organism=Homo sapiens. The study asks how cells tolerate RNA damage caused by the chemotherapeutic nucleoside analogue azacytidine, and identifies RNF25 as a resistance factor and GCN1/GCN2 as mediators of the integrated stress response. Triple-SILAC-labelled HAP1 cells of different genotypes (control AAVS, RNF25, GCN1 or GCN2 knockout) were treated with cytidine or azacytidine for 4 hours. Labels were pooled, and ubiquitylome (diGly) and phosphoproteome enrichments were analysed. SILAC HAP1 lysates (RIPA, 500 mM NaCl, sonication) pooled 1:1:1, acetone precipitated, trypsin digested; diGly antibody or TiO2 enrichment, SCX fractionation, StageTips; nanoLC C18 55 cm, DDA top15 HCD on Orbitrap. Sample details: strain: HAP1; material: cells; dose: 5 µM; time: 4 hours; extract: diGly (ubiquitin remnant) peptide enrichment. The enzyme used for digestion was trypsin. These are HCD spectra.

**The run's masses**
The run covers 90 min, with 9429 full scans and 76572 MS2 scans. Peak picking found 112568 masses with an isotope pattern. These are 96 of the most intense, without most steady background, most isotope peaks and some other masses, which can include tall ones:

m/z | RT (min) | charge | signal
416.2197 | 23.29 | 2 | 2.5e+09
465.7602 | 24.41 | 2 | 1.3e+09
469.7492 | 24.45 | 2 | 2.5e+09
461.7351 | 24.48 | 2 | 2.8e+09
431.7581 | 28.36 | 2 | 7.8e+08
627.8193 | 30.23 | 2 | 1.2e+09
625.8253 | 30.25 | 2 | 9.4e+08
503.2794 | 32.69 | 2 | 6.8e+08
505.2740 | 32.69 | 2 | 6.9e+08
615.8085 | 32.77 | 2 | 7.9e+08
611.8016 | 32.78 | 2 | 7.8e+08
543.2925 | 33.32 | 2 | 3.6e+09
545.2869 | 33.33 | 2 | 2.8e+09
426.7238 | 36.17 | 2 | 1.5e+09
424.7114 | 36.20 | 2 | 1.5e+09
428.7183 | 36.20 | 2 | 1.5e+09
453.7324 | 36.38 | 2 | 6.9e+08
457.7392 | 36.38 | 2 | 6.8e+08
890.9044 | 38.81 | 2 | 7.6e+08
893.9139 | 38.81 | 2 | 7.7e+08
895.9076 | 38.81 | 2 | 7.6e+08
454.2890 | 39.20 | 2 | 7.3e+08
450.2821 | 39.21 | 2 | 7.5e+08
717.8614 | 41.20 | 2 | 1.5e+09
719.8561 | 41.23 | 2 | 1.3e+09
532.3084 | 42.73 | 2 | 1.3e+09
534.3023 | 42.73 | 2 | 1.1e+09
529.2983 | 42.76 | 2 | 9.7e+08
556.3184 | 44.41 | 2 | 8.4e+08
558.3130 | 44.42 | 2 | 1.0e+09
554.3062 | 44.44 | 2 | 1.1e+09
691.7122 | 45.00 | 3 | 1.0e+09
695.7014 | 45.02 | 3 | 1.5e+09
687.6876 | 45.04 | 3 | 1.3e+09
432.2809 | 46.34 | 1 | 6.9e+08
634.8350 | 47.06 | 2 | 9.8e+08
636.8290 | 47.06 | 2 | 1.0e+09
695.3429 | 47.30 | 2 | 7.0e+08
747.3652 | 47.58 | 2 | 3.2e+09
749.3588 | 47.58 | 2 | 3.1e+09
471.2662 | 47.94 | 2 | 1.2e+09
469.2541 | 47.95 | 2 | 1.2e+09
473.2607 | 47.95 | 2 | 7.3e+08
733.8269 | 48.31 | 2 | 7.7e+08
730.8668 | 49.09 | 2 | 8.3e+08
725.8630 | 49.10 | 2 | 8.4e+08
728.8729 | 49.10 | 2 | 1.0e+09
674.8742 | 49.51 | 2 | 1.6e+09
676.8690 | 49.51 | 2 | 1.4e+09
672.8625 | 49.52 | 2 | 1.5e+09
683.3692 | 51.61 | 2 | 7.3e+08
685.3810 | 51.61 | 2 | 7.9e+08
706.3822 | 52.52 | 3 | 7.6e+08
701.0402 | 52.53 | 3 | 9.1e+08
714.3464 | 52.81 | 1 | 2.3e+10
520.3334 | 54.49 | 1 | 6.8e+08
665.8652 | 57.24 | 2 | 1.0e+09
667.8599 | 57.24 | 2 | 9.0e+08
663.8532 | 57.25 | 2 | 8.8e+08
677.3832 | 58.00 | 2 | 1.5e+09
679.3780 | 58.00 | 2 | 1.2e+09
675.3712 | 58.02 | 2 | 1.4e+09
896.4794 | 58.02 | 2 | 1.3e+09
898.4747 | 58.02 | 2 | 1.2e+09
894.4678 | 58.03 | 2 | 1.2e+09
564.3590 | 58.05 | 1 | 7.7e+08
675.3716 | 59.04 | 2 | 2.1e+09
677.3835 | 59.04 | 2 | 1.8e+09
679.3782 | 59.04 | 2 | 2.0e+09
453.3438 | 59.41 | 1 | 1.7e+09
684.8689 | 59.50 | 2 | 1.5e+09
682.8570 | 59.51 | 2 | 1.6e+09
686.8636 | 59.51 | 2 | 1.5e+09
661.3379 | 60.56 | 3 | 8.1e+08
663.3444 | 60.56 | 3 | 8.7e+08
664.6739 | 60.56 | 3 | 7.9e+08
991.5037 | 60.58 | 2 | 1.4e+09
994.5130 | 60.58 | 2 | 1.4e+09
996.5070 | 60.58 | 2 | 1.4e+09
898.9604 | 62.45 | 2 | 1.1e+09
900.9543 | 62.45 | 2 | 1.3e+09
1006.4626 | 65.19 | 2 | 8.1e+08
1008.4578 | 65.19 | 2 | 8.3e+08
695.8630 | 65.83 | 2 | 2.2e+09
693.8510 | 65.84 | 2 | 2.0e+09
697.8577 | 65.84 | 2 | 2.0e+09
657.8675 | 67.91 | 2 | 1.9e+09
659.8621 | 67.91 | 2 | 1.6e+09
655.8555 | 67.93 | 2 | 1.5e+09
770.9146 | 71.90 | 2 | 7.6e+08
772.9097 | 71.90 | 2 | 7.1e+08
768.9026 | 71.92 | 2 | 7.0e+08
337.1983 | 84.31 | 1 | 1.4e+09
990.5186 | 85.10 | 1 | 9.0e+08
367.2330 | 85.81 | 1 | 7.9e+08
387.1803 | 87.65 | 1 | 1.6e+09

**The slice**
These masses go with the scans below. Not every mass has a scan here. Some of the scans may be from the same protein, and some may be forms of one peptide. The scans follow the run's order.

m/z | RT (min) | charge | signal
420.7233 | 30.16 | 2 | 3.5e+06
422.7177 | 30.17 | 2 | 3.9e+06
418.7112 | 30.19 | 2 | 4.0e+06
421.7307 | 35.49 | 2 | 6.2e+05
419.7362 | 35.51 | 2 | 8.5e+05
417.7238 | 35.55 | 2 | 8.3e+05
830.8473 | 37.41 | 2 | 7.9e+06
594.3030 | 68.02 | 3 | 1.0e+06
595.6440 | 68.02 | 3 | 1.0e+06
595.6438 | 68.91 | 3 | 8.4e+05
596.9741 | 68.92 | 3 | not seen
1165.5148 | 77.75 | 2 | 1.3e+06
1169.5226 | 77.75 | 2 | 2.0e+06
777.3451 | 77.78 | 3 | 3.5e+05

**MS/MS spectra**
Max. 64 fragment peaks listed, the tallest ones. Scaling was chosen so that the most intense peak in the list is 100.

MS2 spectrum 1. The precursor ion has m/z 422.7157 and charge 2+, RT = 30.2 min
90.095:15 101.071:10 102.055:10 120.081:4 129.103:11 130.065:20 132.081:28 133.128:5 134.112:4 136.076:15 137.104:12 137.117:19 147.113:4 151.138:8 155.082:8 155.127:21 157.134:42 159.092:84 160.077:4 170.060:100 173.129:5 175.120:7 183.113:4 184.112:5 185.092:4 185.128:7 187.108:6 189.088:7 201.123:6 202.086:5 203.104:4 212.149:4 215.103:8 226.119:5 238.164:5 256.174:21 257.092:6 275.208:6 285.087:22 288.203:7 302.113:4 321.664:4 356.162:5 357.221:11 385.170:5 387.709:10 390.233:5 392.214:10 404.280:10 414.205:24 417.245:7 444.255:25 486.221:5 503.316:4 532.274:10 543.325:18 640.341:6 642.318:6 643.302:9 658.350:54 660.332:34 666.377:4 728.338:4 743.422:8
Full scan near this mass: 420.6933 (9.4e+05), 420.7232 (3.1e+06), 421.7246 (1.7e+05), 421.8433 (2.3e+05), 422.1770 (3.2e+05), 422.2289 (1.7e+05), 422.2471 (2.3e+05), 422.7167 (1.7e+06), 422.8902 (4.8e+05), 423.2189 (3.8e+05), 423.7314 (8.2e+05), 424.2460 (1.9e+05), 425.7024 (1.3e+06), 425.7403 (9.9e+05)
Matched peaks: y1-H2O at 137.117 | y1 at 155.127 | imm W at 159.092 | y2-H2O at 238.164 | y2 at 256.174 | b2 at 302.113 | y3 at 357.221 | precursor-NH3²⁺ at 414.205 | y4 at 444.255 | y5 at 543.325 | y6-H2O at 640.341 | y6 at 658.350
Plausible peptides:
1. WDVSTTK(+8) | 0.90

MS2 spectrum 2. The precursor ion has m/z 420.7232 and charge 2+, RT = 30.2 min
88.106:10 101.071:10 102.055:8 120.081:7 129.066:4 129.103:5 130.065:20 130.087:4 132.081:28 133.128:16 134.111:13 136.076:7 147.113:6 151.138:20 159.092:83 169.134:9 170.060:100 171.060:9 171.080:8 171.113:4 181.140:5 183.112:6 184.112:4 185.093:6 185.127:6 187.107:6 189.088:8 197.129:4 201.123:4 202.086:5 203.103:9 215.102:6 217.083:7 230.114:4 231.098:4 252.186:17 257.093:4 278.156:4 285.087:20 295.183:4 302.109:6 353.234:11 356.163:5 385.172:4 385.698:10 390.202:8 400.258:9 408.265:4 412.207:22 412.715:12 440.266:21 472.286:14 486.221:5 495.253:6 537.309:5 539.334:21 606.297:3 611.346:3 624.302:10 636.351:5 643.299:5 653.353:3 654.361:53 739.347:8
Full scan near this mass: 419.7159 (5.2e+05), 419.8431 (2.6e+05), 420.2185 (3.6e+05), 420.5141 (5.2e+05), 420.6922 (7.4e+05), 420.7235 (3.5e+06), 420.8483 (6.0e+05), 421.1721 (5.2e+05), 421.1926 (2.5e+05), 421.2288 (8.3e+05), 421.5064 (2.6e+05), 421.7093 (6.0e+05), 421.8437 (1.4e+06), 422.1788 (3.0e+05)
Relative to scan 1, the neutral mass is about 3.99 Da lighter. Shifted by that mass: that scan's y1 to 151.138, y2 to 252.186, y3 to 353.234, y4 to 440.266, y5 to 539.334.
Matched peaks: y1-H2O at 133.128 | y1-NH3 at 134.111 | y1 at 151.138 | imm W at 159.092 | y2 at 252.186 | y3 at 353.234 | precursor-NH3²⁺ at 412.207 | y4 at 440.266 | y5 at 539.334 | y6-H2O at 636.351 | y6 at 654.361
Plausible peptides:
1. WDVSTTK(+4) | 0.99

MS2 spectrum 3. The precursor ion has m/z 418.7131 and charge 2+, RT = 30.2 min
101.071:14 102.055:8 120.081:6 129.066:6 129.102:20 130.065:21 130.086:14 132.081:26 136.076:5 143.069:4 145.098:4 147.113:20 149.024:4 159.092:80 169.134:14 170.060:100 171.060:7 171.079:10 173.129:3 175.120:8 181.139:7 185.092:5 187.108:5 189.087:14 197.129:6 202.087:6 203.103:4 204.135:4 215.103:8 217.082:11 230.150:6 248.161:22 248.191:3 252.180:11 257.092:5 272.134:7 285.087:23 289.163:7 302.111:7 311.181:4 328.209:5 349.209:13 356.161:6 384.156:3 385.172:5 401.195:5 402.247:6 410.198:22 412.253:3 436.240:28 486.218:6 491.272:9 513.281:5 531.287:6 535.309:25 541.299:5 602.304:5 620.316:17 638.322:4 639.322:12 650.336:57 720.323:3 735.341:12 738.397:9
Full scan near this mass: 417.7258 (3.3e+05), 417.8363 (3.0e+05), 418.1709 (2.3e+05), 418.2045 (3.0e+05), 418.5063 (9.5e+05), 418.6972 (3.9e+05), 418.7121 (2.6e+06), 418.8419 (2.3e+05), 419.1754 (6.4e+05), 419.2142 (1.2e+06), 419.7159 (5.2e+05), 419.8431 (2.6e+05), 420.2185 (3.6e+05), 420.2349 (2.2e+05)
Against scan 2, this peptide measures about 4.02 Da lighter. Shifted by that mass: that scan's y1 to 147.113, y2 to 248.161, y3 to 349.209, y4 to 436.240, y5 to 535.309.
Matched peaks: y1-H2O at 129.102 | y1-NH3 at 130.086 | y1 at 147.113 | imm W at 159.092 | y2-H2O at 230.150 | y2 at 248.161 | b2 at 302.111 | y3 at 349.209 | precursor-NH3²⁺ at 410.198 | y4 at 436.240 | y5 at 535.309 | y6 at 650.336
Plausible peptides:
1. WDVSTTK | 0.99

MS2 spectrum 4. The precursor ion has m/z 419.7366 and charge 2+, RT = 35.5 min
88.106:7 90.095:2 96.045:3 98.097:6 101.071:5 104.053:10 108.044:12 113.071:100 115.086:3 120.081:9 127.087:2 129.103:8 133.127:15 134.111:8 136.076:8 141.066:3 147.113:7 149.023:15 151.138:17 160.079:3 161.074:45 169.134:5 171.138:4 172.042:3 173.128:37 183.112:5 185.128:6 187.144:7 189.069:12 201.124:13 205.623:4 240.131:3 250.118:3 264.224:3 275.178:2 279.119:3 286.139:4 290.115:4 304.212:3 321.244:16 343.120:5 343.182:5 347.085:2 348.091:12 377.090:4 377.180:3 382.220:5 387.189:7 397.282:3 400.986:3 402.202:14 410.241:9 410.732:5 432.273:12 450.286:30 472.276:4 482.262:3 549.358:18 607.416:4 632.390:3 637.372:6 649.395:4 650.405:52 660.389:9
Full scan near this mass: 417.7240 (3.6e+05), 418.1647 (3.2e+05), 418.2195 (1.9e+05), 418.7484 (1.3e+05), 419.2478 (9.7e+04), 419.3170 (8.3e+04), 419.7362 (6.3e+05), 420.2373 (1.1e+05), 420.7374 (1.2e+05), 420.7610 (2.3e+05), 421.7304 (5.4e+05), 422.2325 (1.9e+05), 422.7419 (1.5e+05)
Matched peaks: imm M at 104.053 | y1-H2O at 133.127 | y1-NH3 at 134.111 | y1 at 151.138 | a2 at 161.074 | b2 at 189.069 | y2 at 264.224 | y5²⁺ at 275.178 | VEG internal at 286.139 | b3 at 290.115 | y3-NH3 at 304.212 | y3 at 321.244 | y7-H2O²⁺ at 382.220 | TVEG internal at 387.189 | precursor-H2O²⁺ at 410.732 | y4-H2O at 432.273 | y4 at 450.286 | y5 at 549.358 | y6-H2O at 632.390 | y6 at 650.405
Plausible peptides:
1. GMTVEGLK(+4) | 0.99

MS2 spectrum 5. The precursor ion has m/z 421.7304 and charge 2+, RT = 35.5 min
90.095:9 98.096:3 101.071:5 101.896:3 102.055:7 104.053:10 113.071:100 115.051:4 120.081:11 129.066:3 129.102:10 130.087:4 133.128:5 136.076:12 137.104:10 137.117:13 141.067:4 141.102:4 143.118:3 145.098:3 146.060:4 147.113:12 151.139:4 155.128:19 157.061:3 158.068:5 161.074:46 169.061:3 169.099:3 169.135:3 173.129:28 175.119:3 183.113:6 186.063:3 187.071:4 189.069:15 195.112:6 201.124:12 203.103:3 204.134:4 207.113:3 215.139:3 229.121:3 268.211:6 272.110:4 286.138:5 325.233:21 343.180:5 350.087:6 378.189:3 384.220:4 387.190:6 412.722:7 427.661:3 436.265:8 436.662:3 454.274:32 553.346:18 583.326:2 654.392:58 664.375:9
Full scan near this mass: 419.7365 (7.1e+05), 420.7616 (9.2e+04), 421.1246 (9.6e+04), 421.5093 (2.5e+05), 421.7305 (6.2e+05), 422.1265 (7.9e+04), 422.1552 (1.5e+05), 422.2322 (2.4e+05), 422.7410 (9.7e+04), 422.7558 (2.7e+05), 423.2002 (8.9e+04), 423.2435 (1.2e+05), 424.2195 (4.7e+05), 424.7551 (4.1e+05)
Against scan 4, this peptide measures about 3.99 Da heavier. Recurring here: scan 4's b2. Moved by the same mass: that scan's y1 to 155.128, y2 to 268.211, y3 to 325.233, y4 to 454.274, y5 to 553.346.
Matched peaks: imm E at 102.055 | imm M at 104.053 | y1-H2O at 137.117 | y1 at 155.128 | a2 at 161.074 | EG-H2O internal at 169.061 | TV-CO internal at 173.129 | TV-H2O internal at 183.113 | EG internal at 187.071 | b2 at 189.069 | TV internal at 201.124 | VE internal at 229.121 | y2 at 268.211 | b3-H2O at 272.110 | VEG internal at 286.138 | y3 at 325.233 | y7-H2O²⁺ at 384.220 | TVEG internal at 387.190 | precursor-H2O²⁺ at 412.722 | y4-H2O at 436.265 | y4 at 454.274 | y5 at 553.346 | y6 at 654.392
Plausible peptides:
1. GMTVEGLK(+8) | 0.99

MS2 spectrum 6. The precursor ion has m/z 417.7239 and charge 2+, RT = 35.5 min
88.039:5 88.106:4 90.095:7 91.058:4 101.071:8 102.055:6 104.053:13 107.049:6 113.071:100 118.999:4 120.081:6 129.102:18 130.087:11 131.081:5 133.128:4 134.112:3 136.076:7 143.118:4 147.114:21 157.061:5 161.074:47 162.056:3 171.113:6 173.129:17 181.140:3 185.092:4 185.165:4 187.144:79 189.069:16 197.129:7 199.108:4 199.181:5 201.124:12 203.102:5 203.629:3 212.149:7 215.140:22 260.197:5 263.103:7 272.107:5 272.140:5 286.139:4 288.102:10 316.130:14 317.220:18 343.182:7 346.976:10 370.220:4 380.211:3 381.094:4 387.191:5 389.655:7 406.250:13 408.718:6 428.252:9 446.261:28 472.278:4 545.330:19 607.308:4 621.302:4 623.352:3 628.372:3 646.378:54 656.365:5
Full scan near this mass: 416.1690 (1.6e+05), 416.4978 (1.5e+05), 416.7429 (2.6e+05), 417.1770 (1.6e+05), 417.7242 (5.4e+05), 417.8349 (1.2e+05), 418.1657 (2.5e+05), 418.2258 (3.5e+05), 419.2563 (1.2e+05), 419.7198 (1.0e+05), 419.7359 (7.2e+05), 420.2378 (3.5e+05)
Relative to scan 4, this peptide measures about 4.03 Da lighter. Recurring here: scan 4's b2. Moved by the same mass: that scan's y1 to 147.114, y2 to 260.197, y3 to 317.220, y4 to 446.261, y5 to 545.330.
Matched peaks: imm E at 102.055 | imm M at 104.053 | y1-H2O at 129.102 | y1-NH3 at 130.087 | y1 at 147.114 | a2 at 161.074 | b2 at 189.069 | y2 at 260.197 | b3-H2O at 272.107 | VEG internal at 286.139 | y3 at 317.220 | y7-H2O²⁺ at 380.211 | TVEG internal at 387.191 | precursor-H2O²⁺ at 408.718 | y4-H2O at 428.252 | y4 at 446.261 | y5 at 545.330 | y6-H2O at 628.372 | y6 at 646.378
Plausible peptides:
1. GMTVEGLK | 0.99

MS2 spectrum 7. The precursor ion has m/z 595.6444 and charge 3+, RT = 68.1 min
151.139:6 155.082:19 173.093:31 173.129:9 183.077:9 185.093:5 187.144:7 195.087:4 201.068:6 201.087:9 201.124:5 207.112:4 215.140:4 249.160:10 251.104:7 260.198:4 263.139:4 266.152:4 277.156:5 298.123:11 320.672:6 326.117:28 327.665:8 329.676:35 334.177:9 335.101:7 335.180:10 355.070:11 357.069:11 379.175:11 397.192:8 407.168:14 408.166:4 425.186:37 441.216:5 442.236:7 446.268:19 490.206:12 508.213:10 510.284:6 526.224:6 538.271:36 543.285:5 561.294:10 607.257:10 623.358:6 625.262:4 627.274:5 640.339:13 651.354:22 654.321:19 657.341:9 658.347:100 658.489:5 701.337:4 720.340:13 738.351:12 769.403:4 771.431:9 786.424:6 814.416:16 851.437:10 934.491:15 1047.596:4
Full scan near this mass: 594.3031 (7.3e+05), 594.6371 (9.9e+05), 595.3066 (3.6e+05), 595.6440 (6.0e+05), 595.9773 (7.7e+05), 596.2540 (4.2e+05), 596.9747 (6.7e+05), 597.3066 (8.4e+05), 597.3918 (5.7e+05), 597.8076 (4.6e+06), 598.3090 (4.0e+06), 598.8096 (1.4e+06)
Matched peaks: y1 at 151.139 | a2 at 173.093 | b2-H2O at 183.077 | GH internal at 195.087 | b2 at 201.087 | IY-CO internal at 249.160 | IY internal at 277.156 | PC[+125.0477]-CO internal at 298.123 | y6-H2O²⁺ at 320.672 | PC[+125.0477] internal at 326.117 | y6²⁺ at 329.676 | PDGH internal at 407.168 | PC[+125.0477]V internal at 425.186 | C[+125.0477]VL internal at 441.216 | y4 at 446.268 | PDGHT internal at 508.213 | PC[+125.0477]VL internal at 538.271 | y5-H2O at 543.285 | y5 at 561.294 | b5-H2O at 607.257 | b5 at 625.262 | y6-H2O at 640.339 | PC[+125.0477]VLI internal at 651.354 | y6 at 658.347 | b6-H2O at 720.340 | b6 at 738.351 | y7 at 771.431 | PC[+125.0477]VLIY internal at 814.416 | b7 at 851.437 | y8 at 934.491
Plausible peptides:
1. EAPC[+125.0477]VLIYIPDGHTK[+4.0251] | 0.90

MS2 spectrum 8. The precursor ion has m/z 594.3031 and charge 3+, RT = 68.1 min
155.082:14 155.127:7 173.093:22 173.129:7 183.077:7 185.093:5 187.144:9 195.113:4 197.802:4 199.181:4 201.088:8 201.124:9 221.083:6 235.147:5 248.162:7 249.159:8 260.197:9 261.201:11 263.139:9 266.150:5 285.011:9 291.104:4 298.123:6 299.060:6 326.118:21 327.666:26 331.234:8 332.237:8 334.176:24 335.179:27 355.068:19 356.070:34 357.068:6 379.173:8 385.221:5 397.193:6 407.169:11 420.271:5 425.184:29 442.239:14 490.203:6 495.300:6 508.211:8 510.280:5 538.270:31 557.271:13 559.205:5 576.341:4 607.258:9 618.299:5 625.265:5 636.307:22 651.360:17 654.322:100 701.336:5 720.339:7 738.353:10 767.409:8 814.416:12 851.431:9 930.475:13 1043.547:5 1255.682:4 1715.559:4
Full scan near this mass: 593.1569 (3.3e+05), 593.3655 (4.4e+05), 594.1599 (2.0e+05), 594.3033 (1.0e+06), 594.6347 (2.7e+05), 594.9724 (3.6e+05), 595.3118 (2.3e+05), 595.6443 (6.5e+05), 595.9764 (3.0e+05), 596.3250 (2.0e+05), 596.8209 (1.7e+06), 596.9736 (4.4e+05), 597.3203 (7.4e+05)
Compared with scan 7, the neutral mass is about 4.02 Da lighter. Shared peaks include scan 7's b2, b5, b6 and b7. Moved by the same mass, divided by the ion's charge: scan 7's y4 to 442.239, y5 to 557.271, y6 to 654.322, y6²⁺ to 327.666, y7 to 767.409.
Matched peaks: a2 at 173.093 | b2-H2O at 183.077 | b2 at 201.088 | y2 at 248.162 | y6²⁺ at 327.666 | y3 at 385.221 | PDGH internal at 407.169 | PC[+125.0477]V internal at 425.184 | y4 at 442.239 | PC[+125.0477]VL internal at 538.270 | y5 at 557.271 | b5-H2O at 607.258 | b5 at 625.265 | y6-H2O at 636.307 | PC[+125.0477]VLI internal at 651.360 | y6 at 654.322 | b6-H2O at 720.339 | b6 at 738.353 | y7 at 767.409 | PC[+125.0477]VLIY internal at 814.416 | b7 at 851.431 | y8 at 930.475 | y9 at 1043.547
Plausible peptides:
1. EAPC[+125.0477]VLIYIPDGHTK | 0.90

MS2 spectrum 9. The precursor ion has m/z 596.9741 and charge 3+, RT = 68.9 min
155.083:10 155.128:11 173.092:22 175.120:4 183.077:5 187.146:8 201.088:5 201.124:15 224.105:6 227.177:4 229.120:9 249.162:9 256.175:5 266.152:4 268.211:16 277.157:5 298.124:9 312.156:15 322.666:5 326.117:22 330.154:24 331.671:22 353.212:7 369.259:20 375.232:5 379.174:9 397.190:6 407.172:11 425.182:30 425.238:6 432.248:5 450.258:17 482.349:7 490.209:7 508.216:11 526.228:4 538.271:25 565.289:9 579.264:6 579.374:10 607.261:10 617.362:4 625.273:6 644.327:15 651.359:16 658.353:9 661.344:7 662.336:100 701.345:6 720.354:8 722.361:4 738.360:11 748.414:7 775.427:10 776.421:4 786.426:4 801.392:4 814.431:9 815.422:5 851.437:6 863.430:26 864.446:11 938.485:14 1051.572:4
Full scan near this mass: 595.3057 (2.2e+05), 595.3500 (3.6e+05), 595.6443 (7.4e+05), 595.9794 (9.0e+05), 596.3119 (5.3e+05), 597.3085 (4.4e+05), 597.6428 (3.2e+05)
Compared with scan 8, the neutral mass is about 8.01 Da heavier. Shared peaks include that scan's b2, b5, b6 and b7. Shifted by that mass, divided by the ion's charge: scan 8's y2 to 256.175, y4 to 450.258, y5 to 565.289, y6 to 662.336, y6²⁺ to 331.671.
Matched peaks: y1 at 155.128 | a2 at 173.092 | b2-H2O at 183.077 | b2 at 201.088 | y2 at 256.175 | y6-H2O²⁺ at 322.666 | y6²⁺ at 331.671 | y3-H2O at 375.232 | PDGH internal at 407.172 | y4-H2O at 432.248 | y4 at 450.258 | PDGHT internal at 508.216 | PC[+125.0477]VL internal at 538.271 | y5 at 565.289 | b5-H2O at 607.261 | b5 at 625.273 | y6-H2O at 644.327 | PC[+125.0477]VLI internal at 651.359 | y6 at 662.336 | b6-H2O at 720.354 | b6 at 738.360 | y7 at 775.427 | b7 at 851.437 | y8 at 938.485 | y9 at 1051.572
Plausible peptides:
1. EAPC[+125.0477]VLIYIPDGHTK[+8.0142] | 0.90

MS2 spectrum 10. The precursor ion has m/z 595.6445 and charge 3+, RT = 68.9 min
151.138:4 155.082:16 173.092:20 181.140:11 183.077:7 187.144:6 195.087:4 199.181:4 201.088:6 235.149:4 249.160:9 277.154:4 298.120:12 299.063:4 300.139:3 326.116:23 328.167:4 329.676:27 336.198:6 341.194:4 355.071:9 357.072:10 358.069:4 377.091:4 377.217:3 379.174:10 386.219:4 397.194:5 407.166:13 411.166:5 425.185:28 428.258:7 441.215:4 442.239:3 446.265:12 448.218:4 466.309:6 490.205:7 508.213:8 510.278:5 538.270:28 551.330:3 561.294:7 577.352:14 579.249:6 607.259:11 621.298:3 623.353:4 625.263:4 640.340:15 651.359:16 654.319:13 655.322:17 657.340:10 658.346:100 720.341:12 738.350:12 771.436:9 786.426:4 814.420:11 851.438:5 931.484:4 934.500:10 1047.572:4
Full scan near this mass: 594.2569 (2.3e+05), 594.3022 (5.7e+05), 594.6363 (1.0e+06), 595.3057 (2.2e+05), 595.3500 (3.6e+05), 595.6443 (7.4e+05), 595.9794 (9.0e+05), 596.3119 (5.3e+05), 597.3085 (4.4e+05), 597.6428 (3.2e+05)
The same precursor as scan 7. Recurring here: scan 7's b7, y1, y4, y5, y6, y6²⁺, y7 and y8.
Matched peaks: y1 at 151.138 | a2 at 173.092 | b2-H2O at 183.077 | GH internal at 195.087 | b2 at 201.088 | IY-CO internal at 249.160 | IY internal at 277.154 | PC[+125.0477]-CO internal at 298.120 | PC[+125.0477] internal at 326.116 | y6²⁺ at 329.676 | y7-H2O²⁺ at 377.217 | y7²⁺ at 386.219 | PDGH internal at 407.166 | DGHT internal at 411.166 | PC[+125.0477]V internal at 425.185 | y4-H2O at 428.258 | C[+125.0477]VL internal at 441.215 | y4 at 446.265 | PDGHT internal at 508.213 | PC[+125.0477]VL internal at 538.270 | y5 at 561.294 | b5-H2O at 607.259 | b5 at 625.263 | y6-H2O at 640.340 | PC[+125.0477]VLI internal at 651.359 | y6 at 658.346 | b6-H2O at 720.341 | b6 at 738.350 | y7 at 771.436 | PC[+125.0477]VLIY internal at 814.420 | b7 at 851.438 | y8 at 934.500 | y9 at 1047.572
Plausible peptides:
1. EAPC[+125.0477]VLIYIPDGHTK[+4.0251] | 0.90

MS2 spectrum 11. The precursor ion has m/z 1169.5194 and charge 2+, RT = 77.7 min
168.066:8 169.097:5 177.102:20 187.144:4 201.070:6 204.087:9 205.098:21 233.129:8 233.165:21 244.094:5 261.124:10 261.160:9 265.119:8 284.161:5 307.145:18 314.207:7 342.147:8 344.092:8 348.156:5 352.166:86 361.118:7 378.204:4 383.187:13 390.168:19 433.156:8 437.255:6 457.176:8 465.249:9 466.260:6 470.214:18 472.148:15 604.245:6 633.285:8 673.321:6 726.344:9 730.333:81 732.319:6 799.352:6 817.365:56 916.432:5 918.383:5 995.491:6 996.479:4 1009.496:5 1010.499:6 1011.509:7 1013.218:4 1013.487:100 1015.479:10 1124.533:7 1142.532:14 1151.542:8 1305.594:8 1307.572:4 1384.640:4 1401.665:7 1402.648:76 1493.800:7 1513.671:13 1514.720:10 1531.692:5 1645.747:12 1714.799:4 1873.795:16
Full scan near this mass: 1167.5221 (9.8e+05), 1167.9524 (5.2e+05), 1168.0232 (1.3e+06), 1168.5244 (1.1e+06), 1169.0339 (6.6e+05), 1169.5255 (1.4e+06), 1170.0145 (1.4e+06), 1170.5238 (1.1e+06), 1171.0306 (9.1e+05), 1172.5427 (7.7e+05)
Matched peaks: a2 at 177.102 | b2 at 205.098 | PY-CO internal at 233.129 | FI-CO internal at 233.165 | DQ internal at 244.094 | PY internal at 261.124 | FI internal at 261.160 | PVS internal at 284.161 | IC[+125.0477] internal at 342.147 | C[+125.0477]D internal at 344.092 | SPY internal at 348.156 | b3 at 352.166 | y2 at 383.187 | PYE internal at 390.168 | a4 at 437.255 | IC[+125.0477]D internal at 457.176 | b4 at 465.249 | y3 at 470.214 | C[+125.0477]DQ internal at 472.148 | FIC[+125.0477]D internal at 604.245 | y4 at 633.285 | PYEPVS internal at 673.321 | y5 at 730.333 | y6-H2O at 799.352 | y6 at 817.365 | y7 at 916.432 | b7-H2O at 918.383 | y8 at 1013.487 | y9-H2O at 1124.533 | y9 at 1142.532 | y10 at 1305.594 | y11-H2O at 1384.640 | y11 at 1402.648 | y12-NH3 at 1513.671 | y13 at 1645.747 | y14 at 1873.795
Plausible peptides:
1. GFFIC[+125.0477]DQPYEPVSPYSC[+125.0477]K[+8.0142] | 0.90

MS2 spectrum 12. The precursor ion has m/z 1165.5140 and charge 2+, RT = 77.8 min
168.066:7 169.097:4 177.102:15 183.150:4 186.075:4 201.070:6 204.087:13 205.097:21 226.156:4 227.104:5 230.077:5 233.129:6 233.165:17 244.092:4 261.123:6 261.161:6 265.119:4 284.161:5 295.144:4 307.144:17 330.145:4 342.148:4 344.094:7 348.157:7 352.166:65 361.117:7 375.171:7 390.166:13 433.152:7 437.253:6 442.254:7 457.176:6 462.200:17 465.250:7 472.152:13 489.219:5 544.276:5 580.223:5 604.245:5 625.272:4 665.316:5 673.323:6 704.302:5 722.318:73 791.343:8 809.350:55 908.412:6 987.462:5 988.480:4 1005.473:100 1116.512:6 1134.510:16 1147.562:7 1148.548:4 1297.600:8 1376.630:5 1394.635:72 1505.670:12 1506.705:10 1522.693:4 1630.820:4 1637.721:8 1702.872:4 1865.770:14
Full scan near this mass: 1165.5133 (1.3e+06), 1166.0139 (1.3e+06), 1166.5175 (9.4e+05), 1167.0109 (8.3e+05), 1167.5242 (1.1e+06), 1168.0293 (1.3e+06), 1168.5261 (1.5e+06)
Against scan 11, this peptide measures about 8.01 Da lighter. Shared peaks include that scan's b2, b3 and b4. Shifted by that mass: scan 11's y2 to 375.171, y3 to 462.200, y4 to 625.272, y5 to 722.318, y6 to 809.350.
Matched peaks: a2 at 177.102 | b2 at 205.097 | EP internal at 227.104 | PY-CO internal at 233.129 | FI-CO internal at 233.165 | DQ internal at 244.092 | PY internal at 261.123 | FI internal at 261.161 | PVS internal at 284.161 | FF internal at 295.144 | SPY-H2O internal at 330.145 | IC[+125.0477] internal at 342.148 | C[+125.0477]D internal at 344.094 | SPY internal at 348.157 | b3 at 352.166 | y2 at 375.171 | PYE internal at 390.166 | a4 at 437.253 | IC[+125.0477]D internal at 457.176 | y3 at 462.200 | b4 at 465.250 | C[+125.0477]DQ internal at 472.152 | FIC[+125.0477] internal at 489.219 | PVSPY internal at 544.276 | FIC[+125.0477]D internal at 604.245 | y4 at 625.272 | PYEPVS internal at 673.323 | y5-H2O at 704.302 | y5 at 722.318 | y6-H2O at 791.343 | y6 at 809.350 | y7 at 908.412 | y8-H2O at 987.462 | y8 at 1005.473 | y9-H2O at 1116.512 | y9 at 1134.510 | y11-H2O at 1376.630 | y11 at 1394.635 | y12-NH3 at 1505.670 | y12 at 1522.693 | y13 at 1637.721 | y14 at 1865.770
Plausible peptides:
1. GFFIC[+125.0477]DQPYEPVSPYSC[+125.0477]K | 0.90

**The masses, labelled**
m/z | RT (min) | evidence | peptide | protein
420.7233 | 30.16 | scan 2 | WDVSTTK(+4) | EPRS1
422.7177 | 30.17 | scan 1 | WDVSTTK(+8) | EPRS1
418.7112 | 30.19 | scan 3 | WDVSTTK | EPRS1
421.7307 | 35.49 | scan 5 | GMTVEGLK(+8) | EPRS1
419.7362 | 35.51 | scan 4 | GMTVEGLK(+4) | EPRS1
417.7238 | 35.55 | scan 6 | GMTVEGLK | EPRS1
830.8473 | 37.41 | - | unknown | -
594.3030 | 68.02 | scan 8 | EAPC[+125.0477]VLIYIPDGHTK | EPRS1
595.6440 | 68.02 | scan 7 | EAPC[+125.0477]VLIYIPDGHTK[+4.0251] | EPRS1
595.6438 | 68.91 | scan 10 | EAPC[+125.0477]VLIYIPDGHTK[+4.0251] | EPRS1
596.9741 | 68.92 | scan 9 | EAPC[+125.0477]VLIYIPDGHTK[+8.0142] | EPRS1
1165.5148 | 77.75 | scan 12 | GFFIC[+125.0477]DQPYEPVSPYSC[+125.0477]K | EPRS1
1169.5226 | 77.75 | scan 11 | GFFIC[+125.0477]DQPYEPVSPYSC[+125.0477]K[+8.0142] | EPRS1
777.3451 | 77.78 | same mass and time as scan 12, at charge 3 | GFFIC[+125.0477]DQPYEPVSPYSC[+125.0477]K | EPRS1

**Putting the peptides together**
- Scans 1, 2, 3, 4, 5, 6, 7, 8, 9, 10, 11 and 12: 4 peptides of Bifunctional glutamate/proline--tRNA ligase (EPRS1, P07814). These scans cover residues 167-173, 465-472 and 676-708 of its 1512 residues.